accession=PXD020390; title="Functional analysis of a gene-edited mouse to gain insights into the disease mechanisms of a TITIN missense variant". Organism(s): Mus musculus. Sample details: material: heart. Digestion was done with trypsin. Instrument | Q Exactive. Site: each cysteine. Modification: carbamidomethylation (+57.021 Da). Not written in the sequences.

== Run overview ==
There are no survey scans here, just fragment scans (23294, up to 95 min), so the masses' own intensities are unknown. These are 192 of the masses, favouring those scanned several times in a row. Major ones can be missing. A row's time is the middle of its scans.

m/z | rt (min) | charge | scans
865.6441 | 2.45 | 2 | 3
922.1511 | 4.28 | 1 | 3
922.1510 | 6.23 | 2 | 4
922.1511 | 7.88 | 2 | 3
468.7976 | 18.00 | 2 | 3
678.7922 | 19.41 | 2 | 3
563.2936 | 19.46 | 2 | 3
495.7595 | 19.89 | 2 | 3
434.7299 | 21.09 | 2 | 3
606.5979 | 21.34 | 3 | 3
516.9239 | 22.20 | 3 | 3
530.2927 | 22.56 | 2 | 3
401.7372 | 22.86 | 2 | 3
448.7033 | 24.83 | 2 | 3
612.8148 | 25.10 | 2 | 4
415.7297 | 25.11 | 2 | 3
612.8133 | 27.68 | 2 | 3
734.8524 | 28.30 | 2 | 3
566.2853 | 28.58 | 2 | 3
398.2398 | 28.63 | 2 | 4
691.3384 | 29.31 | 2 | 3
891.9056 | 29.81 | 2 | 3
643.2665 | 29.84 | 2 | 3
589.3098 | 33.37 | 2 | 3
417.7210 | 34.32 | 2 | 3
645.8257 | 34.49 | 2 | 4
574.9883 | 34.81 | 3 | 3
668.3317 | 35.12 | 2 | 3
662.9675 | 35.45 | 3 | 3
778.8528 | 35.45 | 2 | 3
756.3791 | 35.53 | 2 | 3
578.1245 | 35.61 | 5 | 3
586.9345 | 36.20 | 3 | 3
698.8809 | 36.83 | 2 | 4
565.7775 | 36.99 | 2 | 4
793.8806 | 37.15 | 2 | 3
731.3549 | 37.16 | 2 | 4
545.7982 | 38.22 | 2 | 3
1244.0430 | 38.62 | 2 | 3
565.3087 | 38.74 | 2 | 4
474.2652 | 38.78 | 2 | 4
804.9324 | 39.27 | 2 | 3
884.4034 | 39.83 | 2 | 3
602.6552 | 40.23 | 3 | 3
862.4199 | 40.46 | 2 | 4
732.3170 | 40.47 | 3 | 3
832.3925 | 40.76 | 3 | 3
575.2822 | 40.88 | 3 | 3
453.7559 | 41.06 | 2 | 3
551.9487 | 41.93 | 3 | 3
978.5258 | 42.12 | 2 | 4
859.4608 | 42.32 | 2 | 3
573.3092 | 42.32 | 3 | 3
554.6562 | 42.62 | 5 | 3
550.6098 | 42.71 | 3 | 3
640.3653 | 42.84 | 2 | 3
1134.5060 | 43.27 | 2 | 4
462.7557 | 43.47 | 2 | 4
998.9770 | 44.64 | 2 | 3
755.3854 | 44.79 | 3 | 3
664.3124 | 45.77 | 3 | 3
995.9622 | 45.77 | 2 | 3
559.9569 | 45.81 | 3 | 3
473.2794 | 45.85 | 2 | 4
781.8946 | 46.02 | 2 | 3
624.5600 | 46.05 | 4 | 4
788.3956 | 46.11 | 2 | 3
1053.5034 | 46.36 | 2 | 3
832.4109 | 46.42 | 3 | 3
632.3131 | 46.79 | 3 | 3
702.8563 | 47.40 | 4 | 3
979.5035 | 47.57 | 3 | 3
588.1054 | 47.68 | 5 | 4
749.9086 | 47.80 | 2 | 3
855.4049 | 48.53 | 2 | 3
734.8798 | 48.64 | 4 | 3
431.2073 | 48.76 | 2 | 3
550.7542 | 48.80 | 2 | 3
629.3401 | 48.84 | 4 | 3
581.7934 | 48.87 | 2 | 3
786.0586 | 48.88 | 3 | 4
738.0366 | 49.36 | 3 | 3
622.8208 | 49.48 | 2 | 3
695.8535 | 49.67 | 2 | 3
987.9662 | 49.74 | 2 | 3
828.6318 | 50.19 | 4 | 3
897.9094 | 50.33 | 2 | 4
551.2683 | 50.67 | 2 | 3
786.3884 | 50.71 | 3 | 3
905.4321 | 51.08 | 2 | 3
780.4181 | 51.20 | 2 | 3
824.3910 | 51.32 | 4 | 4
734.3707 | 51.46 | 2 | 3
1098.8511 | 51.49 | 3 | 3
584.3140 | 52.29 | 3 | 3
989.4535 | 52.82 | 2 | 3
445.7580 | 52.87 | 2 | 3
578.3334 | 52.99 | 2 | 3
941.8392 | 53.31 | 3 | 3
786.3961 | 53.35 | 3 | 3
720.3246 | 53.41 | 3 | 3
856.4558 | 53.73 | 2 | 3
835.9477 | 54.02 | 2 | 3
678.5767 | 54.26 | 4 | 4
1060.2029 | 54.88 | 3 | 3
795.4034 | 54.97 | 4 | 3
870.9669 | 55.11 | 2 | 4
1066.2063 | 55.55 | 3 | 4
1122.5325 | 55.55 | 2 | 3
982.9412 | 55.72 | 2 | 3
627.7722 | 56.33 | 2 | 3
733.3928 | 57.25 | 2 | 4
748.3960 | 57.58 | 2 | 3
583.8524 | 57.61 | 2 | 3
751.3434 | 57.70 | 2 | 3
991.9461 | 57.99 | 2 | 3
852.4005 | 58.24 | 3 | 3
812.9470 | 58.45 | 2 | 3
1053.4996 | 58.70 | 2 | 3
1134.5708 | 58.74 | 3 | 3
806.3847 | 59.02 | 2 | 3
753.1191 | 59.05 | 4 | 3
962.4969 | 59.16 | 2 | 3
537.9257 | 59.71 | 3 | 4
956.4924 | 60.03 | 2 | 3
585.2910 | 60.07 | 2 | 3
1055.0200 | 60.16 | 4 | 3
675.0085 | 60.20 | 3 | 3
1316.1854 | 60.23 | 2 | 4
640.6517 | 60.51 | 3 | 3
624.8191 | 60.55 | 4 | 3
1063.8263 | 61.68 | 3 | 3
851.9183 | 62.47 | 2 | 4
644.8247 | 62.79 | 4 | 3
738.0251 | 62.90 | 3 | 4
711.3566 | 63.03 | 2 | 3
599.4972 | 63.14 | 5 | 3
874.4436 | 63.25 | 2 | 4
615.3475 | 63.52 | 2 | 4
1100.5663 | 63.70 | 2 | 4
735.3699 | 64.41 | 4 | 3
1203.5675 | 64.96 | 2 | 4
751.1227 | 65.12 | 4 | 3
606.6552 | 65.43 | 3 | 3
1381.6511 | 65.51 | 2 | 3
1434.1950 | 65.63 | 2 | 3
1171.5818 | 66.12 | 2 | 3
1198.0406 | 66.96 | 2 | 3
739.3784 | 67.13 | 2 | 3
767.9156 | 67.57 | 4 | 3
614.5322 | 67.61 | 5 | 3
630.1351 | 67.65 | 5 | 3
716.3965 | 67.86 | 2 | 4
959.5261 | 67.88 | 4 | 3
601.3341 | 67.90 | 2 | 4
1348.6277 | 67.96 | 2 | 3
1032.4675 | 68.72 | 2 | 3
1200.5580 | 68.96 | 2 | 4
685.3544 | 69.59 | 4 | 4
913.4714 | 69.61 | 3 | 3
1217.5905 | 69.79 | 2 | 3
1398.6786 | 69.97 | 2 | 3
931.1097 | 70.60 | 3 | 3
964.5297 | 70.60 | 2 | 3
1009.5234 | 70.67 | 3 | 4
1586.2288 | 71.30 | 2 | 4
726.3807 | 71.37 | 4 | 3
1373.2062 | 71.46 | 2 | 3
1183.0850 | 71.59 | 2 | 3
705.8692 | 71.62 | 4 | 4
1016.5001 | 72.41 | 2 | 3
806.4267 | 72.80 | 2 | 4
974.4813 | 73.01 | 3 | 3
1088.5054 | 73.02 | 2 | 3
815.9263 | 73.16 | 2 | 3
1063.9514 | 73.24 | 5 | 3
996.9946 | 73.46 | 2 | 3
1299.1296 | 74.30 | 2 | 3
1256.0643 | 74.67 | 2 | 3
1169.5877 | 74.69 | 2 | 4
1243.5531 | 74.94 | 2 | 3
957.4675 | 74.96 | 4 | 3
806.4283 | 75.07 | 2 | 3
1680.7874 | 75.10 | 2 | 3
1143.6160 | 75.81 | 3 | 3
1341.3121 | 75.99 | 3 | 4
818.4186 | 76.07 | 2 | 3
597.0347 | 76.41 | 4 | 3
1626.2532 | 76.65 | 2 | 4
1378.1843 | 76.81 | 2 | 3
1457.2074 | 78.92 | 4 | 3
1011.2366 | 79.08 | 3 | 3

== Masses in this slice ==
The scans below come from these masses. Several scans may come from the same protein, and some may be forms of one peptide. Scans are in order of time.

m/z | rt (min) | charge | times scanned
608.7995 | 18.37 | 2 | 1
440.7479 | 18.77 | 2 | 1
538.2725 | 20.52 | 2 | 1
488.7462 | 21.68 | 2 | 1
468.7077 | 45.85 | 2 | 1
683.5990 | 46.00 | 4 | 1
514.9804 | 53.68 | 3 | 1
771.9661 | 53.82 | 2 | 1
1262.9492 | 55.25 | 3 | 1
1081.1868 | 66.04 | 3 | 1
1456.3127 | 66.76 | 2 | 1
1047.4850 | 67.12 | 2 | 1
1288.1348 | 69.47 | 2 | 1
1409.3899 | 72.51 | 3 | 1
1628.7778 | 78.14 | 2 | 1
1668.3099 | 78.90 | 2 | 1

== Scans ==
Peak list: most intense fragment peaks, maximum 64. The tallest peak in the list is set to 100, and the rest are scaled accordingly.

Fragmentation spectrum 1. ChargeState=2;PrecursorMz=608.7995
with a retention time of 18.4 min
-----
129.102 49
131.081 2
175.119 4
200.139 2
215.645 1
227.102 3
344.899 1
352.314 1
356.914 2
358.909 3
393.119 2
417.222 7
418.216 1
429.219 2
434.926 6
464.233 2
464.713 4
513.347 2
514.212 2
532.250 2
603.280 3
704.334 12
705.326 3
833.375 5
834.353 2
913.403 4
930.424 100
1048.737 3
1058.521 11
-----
Peptide candidates: {"SAKPETADNQR": "99%"}
From: Ecto-ADP-ribosyltransferase 3 (Art3, Q8R2G4)
Assignments: a2 at 131.081, y1 at 175.119, internal AK at 200.139, internal PE at 227.102, y3 at 417.222, internal PETAD at 514.212, y4 at 532.250, y5 at 603.280, y6 at 704.334, y7 at 833.375, y8-NH3 at 913.403, y8 at 930.424, y9 at 1058.521

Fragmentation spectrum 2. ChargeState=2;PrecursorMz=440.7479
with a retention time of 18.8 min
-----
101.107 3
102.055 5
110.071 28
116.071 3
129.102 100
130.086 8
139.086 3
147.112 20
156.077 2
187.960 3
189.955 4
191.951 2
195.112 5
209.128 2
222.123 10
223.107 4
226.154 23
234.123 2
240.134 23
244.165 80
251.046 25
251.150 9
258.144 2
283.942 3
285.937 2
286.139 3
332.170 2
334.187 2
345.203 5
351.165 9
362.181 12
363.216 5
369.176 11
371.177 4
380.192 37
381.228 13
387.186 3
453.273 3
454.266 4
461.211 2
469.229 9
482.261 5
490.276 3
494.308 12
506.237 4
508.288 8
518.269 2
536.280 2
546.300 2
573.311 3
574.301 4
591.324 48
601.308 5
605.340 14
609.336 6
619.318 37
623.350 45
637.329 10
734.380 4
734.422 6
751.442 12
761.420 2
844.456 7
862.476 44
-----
Peptide candidates: {"EKELHPK": "99%"}
From: NADH dehydrogenase [ubiquinone] flavoprotein 3, mitochondrial (Ndufv3, Q8BK30)
Assignments: Imm-K at 101.107, a1 at 102.055, Imm-H at 110.071, y1-H2O at 129.102, y1-NH3 at 130.086, y1 at 147.112, y2-H2O at 226.154, b2-H2O at 240.134, y2 at 244.165, internal LH at 251.150, b2 at 258.144, internal ELH-H2O at 362.181, y3-H2O at 363.216, b3-H2O at 369.176, internal ELH at 380.192, y3 at 381.228, b3 at 387.186, b4-H2O at 482.261, y4 at 494.308, internal KELH at 508.288, y5-H2O at 605.340, a5 at 609.336, b5-H2O at 619.318, y5 at 623.350, b5 at 637.329, b6 at 734.380, y6-NH3 at 734.422, y6 at 751.442

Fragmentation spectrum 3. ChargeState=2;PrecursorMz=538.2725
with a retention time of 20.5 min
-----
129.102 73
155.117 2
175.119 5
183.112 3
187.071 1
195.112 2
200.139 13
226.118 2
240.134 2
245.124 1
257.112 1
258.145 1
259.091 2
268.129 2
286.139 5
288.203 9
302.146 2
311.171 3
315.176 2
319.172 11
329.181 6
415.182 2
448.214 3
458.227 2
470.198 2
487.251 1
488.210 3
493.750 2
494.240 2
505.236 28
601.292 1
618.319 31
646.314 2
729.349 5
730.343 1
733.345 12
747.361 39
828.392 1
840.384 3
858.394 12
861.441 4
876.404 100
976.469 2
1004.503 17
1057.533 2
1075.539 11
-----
Peptide candidates: {"AKEELGEGSR": "99%"}
From: Trimeric intracellular cation channel type A (Tmem38a, Q3TMP8)
Assignments: y1 at 175.119, b2-NH3 at 183.112, internal GE at 187.071, b2 at 200.139, internal KE-H2O at 240.134, y2-NH3 at 245.124, internal KE at 258.145, internal EE at 259.091, y3-NH3 at 302.146, b3-H2O at 311.171, y3 at 319.172, b3 at 329.181, y4 at 448.214, b4 at 458.227, y5-NH3 at 488.210, y9-H2O^2 at 493.750, y9-NH3^2 at 494.240, y5 at 505.236, y6-NH3 at 601.292, y6 at 618.319, y7-H2O at 729.349, y7 at 747.361, y8-H2O at 858.394, y8 at 876.404, y9 at 1004.503, p at 1075.539

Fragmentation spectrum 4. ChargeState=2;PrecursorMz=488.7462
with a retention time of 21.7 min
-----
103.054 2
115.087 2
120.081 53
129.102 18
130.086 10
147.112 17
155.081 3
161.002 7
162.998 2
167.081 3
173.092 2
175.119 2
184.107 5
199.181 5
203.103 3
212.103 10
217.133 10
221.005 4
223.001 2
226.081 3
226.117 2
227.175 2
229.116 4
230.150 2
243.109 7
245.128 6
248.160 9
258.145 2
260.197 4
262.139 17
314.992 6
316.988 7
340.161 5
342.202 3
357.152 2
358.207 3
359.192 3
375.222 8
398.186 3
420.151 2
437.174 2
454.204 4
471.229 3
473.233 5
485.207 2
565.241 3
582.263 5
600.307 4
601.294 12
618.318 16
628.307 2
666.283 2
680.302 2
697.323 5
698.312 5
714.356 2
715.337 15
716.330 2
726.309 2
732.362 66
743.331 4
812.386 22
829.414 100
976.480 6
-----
Peptide candidates: {"FPNQNQTK": "99%"}
From: Cytochrome c oxidase subunit 6B1 (Cox6b1, P56391)
Assignments: Imm-F at 120.081, y1-H2O at 129.102, y1-NH3 at 130.086, y1 at 147.112, internal PN-CO at 184.107, internal PN at 212.103, a2 at 217.133, y2-H2O at 230.150, internal NQ at 243.109, b2 at 245.128, y2 at 248.160, internal PNQ at 340.161, internal NQN at 357.152, y3-H2O at 358.207, y3-NH3 at 359.192, internal PNQN at 454.204, y4-NH3 at 473.233, internal NQNQ at 485.207, internal PNQNQ at 582.263, y5-H2O at 600.307, y5-NH3 at 601.294, y5 at 618.318, y6-H2O at 714.356, y6-NH3 at 715.337, y6 at 732.362, y7-NH3 at 812.386, y7 at 829.414, p at 976.480

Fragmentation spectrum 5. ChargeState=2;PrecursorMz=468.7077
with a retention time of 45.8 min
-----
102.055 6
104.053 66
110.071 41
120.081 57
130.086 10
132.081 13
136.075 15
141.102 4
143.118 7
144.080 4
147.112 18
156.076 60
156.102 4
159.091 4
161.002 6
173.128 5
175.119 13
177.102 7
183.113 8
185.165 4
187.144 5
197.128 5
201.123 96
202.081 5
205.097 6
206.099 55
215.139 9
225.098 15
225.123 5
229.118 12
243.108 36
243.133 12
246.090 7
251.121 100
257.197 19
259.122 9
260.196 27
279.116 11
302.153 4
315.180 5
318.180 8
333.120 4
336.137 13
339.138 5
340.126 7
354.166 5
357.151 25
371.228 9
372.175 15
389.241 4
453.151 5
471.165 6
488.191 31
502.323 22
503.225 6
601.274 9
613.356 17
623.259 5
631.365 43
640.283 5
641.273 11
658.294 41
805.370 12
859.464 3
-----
Peptide candidates: {"MFGLMNSH": "99%"}
From: Basement membrane-specific heparan sulfate proteoglycan core protein (Hspg2, E9PZ16)
Assignments: Imm-M at 104.053, Imm-H at 110.071, Imm-F at 120.081, y1 at 156.076, internal FG-CO at 177.102, internal NS at 202.081, internal FG at 205.097, y2-H2O at 225.098, y2 at 243.108, internal MN at 246.090, a2 at 251.121, b2 at 279.116, internal GLM at 302.153, internal FGL at 318.180, internal MNS at 333.120, b3 at 336.137, y3-H2O at 339.138, y3-NH3 at 340.126, y3 at 357.151, y4-NH3 at 471.165, y4 at 488.191, y5 at 601.274, y6-H2O at 640.283, y6-NH3 at 641.273, y6 at 658.294, y7 at 805.370

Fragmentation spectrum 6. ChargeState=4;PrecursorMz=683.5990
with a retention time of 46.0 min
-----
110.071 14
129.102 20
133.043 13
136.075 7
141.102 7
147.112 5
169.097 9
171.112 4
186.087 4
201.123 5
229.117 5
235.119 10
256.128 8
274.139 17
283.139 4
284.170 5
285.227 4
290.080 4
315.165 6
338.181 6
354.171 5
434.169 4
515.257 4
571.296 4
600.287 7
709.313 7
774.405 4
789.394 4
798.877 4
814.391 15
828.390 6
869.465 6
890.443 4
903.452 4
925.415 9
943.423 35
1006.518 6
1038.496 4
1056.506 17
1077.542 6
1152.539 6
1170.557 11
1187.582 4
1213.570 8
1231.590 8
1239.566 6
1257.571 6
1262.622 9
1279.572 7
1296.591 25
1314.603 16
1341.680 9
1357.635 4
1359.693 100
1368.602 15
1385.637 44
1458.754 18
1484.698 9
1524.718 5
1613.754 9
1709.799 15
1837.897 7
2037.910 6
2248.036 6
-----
Peptide candidates: {"VAEGQTLDLSCVVPGQAHAQVTWHK": "90%"}
From: Basement membrane-specific heparan sulfate proteoglycan core protein (Hspg2, E9PZ16)
Assignments: Imm-H at 110.071, y1-H2O at 129.102, Imm-C(cam) at 133.043, y1 at 147.112, b2 at 171.112, internal PGQ at 283.139, y2 at 284.170, internal QVTW at 515.257, y4 at 571.296, b8 at 814.391, y7 at 869.465, y8 at 1006.518, y11 at 1262.622, y12-H2O at 1341.680, y12 at 1359.693, y13 at 1458.754

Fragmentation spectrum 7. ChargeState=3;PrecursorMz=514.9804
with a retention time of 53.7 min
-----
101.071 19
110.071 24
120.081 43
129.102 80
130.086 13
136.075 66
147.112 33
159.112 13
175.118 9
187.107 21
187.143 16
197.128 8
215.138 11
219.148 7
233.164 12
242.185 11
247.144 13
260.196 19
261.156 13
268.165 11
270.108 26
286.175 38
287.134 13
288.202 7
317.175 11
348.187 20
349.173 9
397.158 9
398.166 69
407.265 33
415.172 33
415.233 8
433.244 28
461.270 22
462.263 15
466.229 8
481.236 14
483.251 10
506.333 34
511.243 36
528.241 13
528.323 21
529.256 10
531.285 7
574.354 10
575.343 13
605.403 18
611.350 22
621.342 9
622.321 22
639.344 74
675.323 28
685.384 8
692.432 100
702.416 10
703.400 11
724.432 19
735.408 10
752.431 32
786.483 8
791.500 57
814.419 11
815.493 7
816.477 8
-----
Peptide candidates: {"KIPGDQIVSVVFIK": "99%"}
From: Basement membrane-specific heparan sulfate proteoglycan core protein (Hspg2, E9PZ16)
Assignments: Imm-Q at 101.071, Imm-F at 120.081, y1-H2O at 129.102, y1-NH3 at 130.086, y1 at 147.112, b2 at 242.185, b5-H2O^2 at 247.144, y2 at 260.196, internal IPG at 268.165, internal PGD at 270.108, internal VSV at 286.175, internal PGDQ at 398.166, y3 at 407.265, internal SVVF at 433.244, y4 at 506.333, y5 at 605.403, a6 at 611.350, b6-NH3 at 622.321, b6 at 639.344, y6 at 692.432, a7 at 724.432, b7-NH3 at 735.408, b7 at 752.431, y7 at 791.500

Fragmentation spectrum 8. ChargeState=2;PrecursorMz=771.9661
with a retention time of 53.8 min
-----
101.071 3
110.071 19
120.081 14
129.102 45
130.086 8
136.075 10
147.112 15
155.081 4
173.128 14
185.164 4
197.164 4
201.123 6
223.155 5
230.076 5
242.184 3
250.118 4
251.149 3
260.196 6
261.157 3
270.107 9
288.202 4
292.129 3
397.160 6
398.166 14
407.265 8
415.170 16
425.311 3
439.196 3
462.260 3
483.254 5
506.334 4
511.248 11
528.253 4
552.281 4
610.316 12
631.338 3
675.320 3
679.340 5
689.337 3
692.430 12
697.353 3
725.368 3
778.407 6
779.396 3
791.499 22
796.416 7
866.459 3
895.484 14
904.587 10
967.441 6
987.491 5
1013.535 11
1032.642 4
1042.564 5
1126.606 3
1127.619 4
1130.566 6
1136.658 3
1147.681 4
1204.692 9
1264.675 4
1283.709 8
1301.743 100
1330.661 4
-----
Same neutral mass as scan 7, in a different charge state and at about the same time. Shared peaks include scan 7's b2, y1, y2, y3, y4, y6 and y7.
Peptide candidates: {"KIPGDQIVSVVFIK": "99%"}
From: Basement membrane-specific heparan sulfate proteoglycan core protein (Hspg2, E9PZ16)
Assignments: Imm-Q at 101.071, Imm-F at 120.081, y1-H2O at 129.102, y1-NH3 at 130.086, y1 at 147.112, b2 at 242.184, y2 at 260.196, internal PGD at 270.107, internal PGDQ at 398.166, y3 at 407.265, y4 at 506.334, internal PGDQI at 511.248, internal PGDQIV at 610.316, y6 at 692.430, y7 at 791.499, y8 at 904.587, y9 at 1032.642, b11 at 1136.658, y11 at 1204.692, y12 at 1301.743

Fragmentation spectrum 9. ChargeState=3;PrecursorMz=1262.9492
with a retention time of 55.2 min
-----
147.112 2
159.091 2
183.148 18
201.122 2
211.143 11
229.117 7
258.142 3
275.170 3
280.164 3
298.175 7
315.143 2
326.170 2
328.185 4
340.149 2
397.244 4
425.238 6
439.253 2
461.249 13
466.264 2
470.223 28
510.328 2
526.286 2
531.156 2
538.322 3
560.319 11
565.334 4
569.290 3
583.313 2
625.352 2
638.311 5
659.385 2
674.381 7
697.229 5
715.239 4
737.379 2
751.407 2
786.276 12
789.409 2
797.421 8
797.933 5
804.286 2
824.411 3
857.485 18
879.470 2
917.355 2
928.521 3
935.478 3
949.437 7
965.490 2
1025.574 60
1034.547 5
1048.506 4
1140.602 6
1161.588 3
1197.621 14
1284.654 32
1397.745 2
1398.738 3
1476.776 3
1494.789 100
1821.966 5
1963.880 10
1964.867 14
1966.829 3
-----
Peptide candidates: no confident match

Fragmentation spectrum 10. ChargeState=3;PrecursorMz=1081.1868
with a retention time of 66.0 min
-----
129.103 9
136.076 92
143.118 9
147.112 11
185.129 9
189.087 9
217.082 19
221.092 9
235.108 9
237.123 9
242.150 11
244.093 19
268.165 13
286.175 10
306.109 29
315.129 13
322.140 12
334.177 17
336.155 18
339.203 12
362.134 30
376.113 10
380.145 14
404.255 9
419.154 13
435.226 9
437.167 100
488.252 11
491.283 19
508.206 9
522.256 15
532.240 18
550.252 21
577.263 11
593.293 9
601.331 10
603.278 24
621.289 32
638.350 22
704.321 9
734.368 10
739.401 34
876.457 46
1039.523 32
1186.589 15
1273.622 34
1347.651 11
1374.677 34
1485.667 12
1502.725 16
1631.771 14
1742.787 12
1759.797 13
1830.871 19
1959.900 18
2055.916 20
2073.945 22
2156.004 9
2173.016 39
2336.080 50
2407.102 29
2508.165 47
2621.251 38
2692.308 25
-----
Peptide candidates: {"DTYGIALTAYVNEAQEQTSFYHTFSSAVK": "99%"}
From: Ecto-ADP-ribosyltransferase 3 (Art3, Q8R2G4)
Assignments: y1-H2O at 129.103, Imm-Y at 136.076, y1 at 147.112, internal IA at 185.129, a2 at 189.087, b2 at 217.082, internal YG at 221.092, internal AY at 235.108, internal GIA at 242.150, internal NE at 244.093, internal ALT-H2O at 268.165, internal ALT at 286.175, internal NEA at 315.129, internal TYG at 322.140, internal YGI at 334.177, internal TAY at 336.155, b3-H2O at 362.134, b3 at 380.145, y4 at 404.255, b4-H2O at 419.154, internal TYGI at 435.226, b4 at 437.167, y5 at 491.283, a5 at 522.256, b5-H2O at 532.240, b5 at 550.252, a6 at 593.293, b6-H2O at 603.278, b6 at 621.289, y6 at 638.350, b7 at 734.368, y7 at 739.401, y8 at 876.457, y9 at 1039.523, y10 at 1186.589, y11 at 1273.622, y12 at 1374.677, y13 at 1502.725, y14 at 1631.771, y15-NH3 at 1742.787, y16 at 1830.871, y17 at 1959.900, y18 at 2073.945, y19-NH3 at 2156.004, y19 at 2173.016, y20 at 2336.080, y21 at 2407.102, y22 at 2508.165, y23 at 2621.251, y24 at 2692.308

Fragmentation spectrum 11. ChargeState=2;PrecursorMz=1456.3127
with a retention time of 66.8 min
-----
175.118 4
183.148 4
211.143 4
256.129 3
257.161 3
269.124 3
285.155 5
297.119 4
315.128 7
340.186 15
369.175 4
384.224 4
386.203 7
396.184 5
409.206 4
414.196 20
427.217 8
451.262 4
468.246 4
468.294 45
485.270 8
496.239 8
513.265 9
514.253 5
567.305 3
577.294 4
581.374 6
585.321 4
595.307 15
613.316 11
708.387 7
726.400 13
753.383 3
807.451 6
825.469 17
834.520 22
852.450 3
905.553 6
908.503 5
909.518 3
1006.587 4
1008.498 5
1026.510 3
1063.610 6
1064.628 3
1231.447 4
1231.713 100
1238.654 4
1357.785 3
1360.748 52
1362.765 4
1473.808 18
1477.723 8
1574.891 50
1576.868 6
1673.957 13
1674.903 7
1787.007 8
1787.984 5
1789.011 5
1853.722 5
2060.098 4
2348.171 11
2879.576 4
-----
Peptide candidates: {"VEGGAVPLESSVLVTIEPAGTAPGVIPPVR": "99%"}
From: Basement membrane-specific heparan sulfate proteoglycan core protein (Hspg2, E9PZ16)
Assignments: y1 at 175.118, internal PL-CO at 183.148, internal PL at 211.143, y2-NH3 at 257.161, internal GGAV at 285.155, internal EGGA at 315.128, internal PLE at 340.186, a5 at 386.203, b5-H2O at 396.184, b5 at 414.196, internal PLES at 427.217, y4-NH3 at 451.262, y4 at 468.294, a6 at 485.270, b6 at 513.265, y5 at 581.374, internal PLESSV at 613.316, y8 at 834.520, b9 at 852.450, y9 at 905.553, y10 at 1006.587, b11-H2O at 1008.498, b11 at 1026.510, y11 at 1063.610, y13 at 1231.713, b13 at 1238.654, y14 at 1360.748, y16 at 1574.891, y17 at 1673.957, b22-H2O at 2060.098

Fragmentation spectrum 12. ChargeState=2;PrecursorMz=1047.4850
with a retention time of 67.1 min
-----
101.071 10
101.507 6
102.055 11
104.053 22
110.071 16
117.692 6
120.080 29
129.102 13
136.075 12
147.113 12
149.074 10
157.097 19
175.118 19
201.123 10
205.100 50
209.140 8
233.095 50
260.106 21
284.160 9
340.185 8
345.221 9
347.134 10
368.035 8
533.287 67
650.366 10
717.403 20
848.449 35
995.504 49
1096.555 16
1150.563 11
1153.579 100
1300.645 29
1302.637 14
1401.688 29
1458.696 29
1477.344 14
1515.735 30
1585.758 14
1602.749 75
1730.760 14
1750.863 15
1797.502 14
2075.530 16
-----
Peptide candidates: {"TMMQSGGTFGTFMAIGMGIR": "99%"}
From: Reactive oxygen species modulator 1 (Romo1, P60603)
Assignments: Imm-Q at 101.071, Imm-M at 104.053, Imm-F at 120.080, y1 at 175.118, a2 at 205.100, b2 at 233.095, internal MQ at 260.106, y3 at 345.221, internal MQS at 347.134, y5 at 533.287, y7 at 717.403, y8 at 848.449, y9 at 995.504, y10 at 1096.555, y11 at 1153.579, y12 at 1300.645, y13 at 1401.688, y14 at 1458.696, y15 at 1515.735, y16-NH3 at 1585.758, y16 at 1602.749

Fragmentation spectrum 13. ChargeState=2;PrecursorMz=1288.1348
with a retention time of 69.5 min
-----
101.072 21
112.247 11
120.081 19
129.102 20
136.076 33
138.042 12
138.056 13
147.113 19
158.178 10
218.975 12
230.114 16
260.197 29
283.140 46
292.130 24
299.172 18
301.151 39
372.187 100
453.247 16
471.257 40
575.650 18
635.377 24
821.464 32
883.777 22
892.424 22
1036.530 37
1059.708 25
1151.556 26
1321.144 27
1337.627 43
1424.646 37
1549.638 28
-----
Peptide candidates: {"ATQAVYQFELSGEDGGTWFLDLK": "90%"}
From: Hydroxysteroid dehydrogenase-like protein 2 (Hsdl2, Q2TPA8)
Assignments: Imm-Q at 101.072, Imm-F at 120.081, y1-H2O at 129.102, Imm-Y at 136.076, y1 at 147.113, internal TQ at 230.114, y2 at 260.197, b3-H2O at 283.140, internal YQ at 292.130, internal QAV at 299.172, b3 at 301.151, b4 at 372.187, b5-H2O at 453.247, b5 at 471.257, y5 at 635.377, y6 at 821.464, b8-NH3 at 892.424, y12 at 1337.627

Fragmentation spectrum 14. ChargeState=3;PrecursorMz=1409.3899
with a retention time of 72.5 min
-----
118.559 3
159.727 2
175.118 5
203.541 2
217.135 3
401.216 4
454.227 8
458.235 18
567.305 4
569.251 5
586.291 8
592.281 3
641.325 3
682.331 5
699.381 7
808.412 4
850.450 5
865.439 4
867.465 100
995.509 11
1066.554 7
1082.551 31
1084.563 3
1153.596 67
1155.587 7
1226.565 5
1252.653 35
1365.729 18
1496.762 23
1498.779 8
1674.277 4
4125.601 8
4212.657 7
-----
Peptide candidates: {"YTLSYTAGPQGSPLLDPDIQITGNNIMLVASQPALQGPER": "90%"}
From: Basement membrane-specific heparan sulfate proteoglycan core protein (Hspg2, E9PZ16)
Assignments: y1 at 175.118, y3 at 401.216, internal PDIQ at 454.227, y4 at 458.235, y5 at 586.291, y6 at 699.381, y8-NH3 at 850.450, y8 at 867.465, y9 at 995.509, y10 at 1082.551, y11 at 1153.596, b12 at 1226.565, y12 at 1252.653, y13 at 1365.729, y14 at 1496.762

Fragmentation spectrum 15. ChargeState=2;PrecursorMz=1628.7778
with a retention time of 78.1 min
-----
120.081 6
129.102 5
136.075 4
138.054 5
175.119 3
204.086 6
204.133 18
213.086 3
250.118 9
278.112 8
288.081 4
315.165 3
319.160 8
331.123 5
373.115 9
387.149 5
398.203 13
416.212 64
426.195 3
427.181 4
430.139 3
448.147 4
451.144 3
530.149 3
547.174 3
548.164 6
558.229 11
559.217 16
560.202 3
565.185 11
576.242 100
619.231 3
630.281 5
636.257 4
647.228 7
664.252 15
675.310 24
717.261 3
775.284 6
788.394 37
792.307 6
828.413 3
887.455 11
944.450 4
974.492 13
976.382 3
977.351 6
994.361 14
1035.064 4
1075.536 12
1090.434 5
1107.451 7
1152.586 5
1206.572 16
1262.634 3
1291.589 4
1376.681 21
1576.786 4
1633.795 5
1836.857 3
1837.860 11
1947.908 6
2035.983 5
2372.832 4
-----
Peptide candidates: {"NYDGDVQSDILAQGFGSLGLMTSVLVCPDGK": "99%"}
From: Isocitrate dehydrogenase [NADP], mitochondrial (Idh2, P54071)
Assignments: Imm-F at 120.081, y1-H2O at 129.102, Imm-Y at 136.075, y2 at 204.133, internal PD at 213.086, a2 at 250.118, b2 at 278.112, internal DGD at 288.081, internal VQS at 315.165, y3 at 319.160, internal QSD at 331.123, internal CPD at 373.115, internal DGDV at 387.149, y4-H2O at 398.203, y4 at 416.212, internal CPDG at 430.139, internal YDGD at 451.144, b5-H2O at 547.174, b5-NH3 at 548.164, y5-H2O at 558.229, y5-NH3 at 559.217, b5 at 565.185, y5 at 576.242, a6 at 636.257, b6-NH3 at 647.228, b6 at 664.252, y6 at 675.310, b7-NH3 at 775.284, y7 at 788.394, b7 at 792.307, y8 at 887.455, y9 at 974.492, b9-NH3 at 977.351, b9 at 994.361, y10 at 1075.536, b10-NH3 at 1090.434, b10 at 1107.451, y11 at 1206.572, b12 at 1291.589, y13 at 1376.681, y15 at 1576.786, y16 at 1633.795

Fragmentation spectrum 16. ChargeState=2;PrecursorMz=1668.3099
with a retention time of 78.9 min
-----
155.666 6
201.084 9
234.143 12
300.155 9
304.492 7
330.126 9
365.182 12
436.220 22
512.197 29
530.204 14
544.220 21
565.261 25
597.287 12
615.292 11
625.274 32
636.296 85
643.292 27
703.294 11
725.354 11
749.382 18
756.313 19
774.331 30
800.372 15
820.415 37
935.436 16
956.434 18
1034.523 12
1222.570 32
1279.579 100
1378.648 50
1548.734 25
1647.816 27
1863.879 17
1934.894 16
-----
Peptide candidates: {"EAVDDIMVTLNEAASEVGLVGGMVDAIAEAMSK": "99%"}
From: Talin 2 (Tln2, A0A1L1SQ51)
Assignments: b2 at 201.084, y2 at 234.143, b3 at 300.155, internal VDD at 330.126, y3 at 365.182, y4 at 436.220, b5-H2O at 512.197, b5 at 530.204, y5 at 565.261, a6 at 615.292, b6-H2O at 625.274, y6 at 636.296, b6 at 643.292, y7 at 749.382, b7-H2O at 756.313, b7 at 774.331, y8 at 820.415, y9 at 935.436, b9-H2O at 956.434, y10 at 1034.523, y12 at 1222.570, y13 at 1279.579, y14 at 1378.648, y16 at 1548.734, y17 at 1647.816, y19 at 1863.879

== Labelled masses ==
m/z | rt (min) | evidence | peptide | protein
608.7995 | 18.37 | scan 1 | SAKPETADNQR | Art3
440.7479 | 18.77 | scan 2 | EKELHPK | Ndufv3
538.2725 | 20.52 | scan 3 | AKEELGEGSR | Tmem38a
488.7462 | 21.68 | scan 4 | FPNQNQTK | Cox6b1
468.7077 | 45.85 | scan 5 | MFGLMNSH | Hspg2
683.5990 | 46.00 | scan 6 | VAEGQTLDLSCVVPGQAHAQVTWHK | Hspg2
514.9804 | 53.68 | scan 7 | KIPGDQIVSVVFIK | Hspg2
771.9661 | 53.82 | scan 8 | KIPGDQIVSVVFIK | Hspg2
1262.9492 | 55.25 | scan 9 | no label | -
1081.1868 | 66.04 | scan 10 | DTYGIALTAYVNEAQEQTSFYHTFSSAVK | Art3
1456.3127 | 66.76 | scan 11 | VEGGAVPLESSVLVTIEPAGTAPGVIPPVR | Hspg2
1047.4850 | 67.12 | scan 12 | TMMQSGGTFGTFMAIGMGIR | Romo1
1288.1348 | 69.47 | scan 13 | ATQAVYQFELSGEDGGTWFLDLK | Hsdl2
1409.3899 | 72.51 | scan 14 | YTLSYTAGPQGSPLLDPDIQITGNNIMLVASQPALQGPER | Hspg2
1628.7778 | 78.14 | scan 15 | NYDGDVQSDILAQGFGSLGLMTSVLVCPDGK | Idh2
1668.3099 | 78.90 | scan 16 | EAVDDIMVTLNEAASEVGLVGGMVDAIAEAMSK | Tln2

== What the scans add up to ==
- Scans 1 and 10: 2 peptides of Ecto-ADP-ribosyltransferase 3 (Art3, Q8R2G4). These scans cover residues 92-120 and 188-198 of its 371 residues.
- Scans 5, 6, 7, 8, 11 and 14: 5 peptides of Basement membrane-specific heparan sulfate proteoglycan core protein (Hspg2, E9PZ16). These scans cover residues 125-138, 1417-1456, 2409-2438, 2835-2859 and 3156-3163 of its 4383 residues.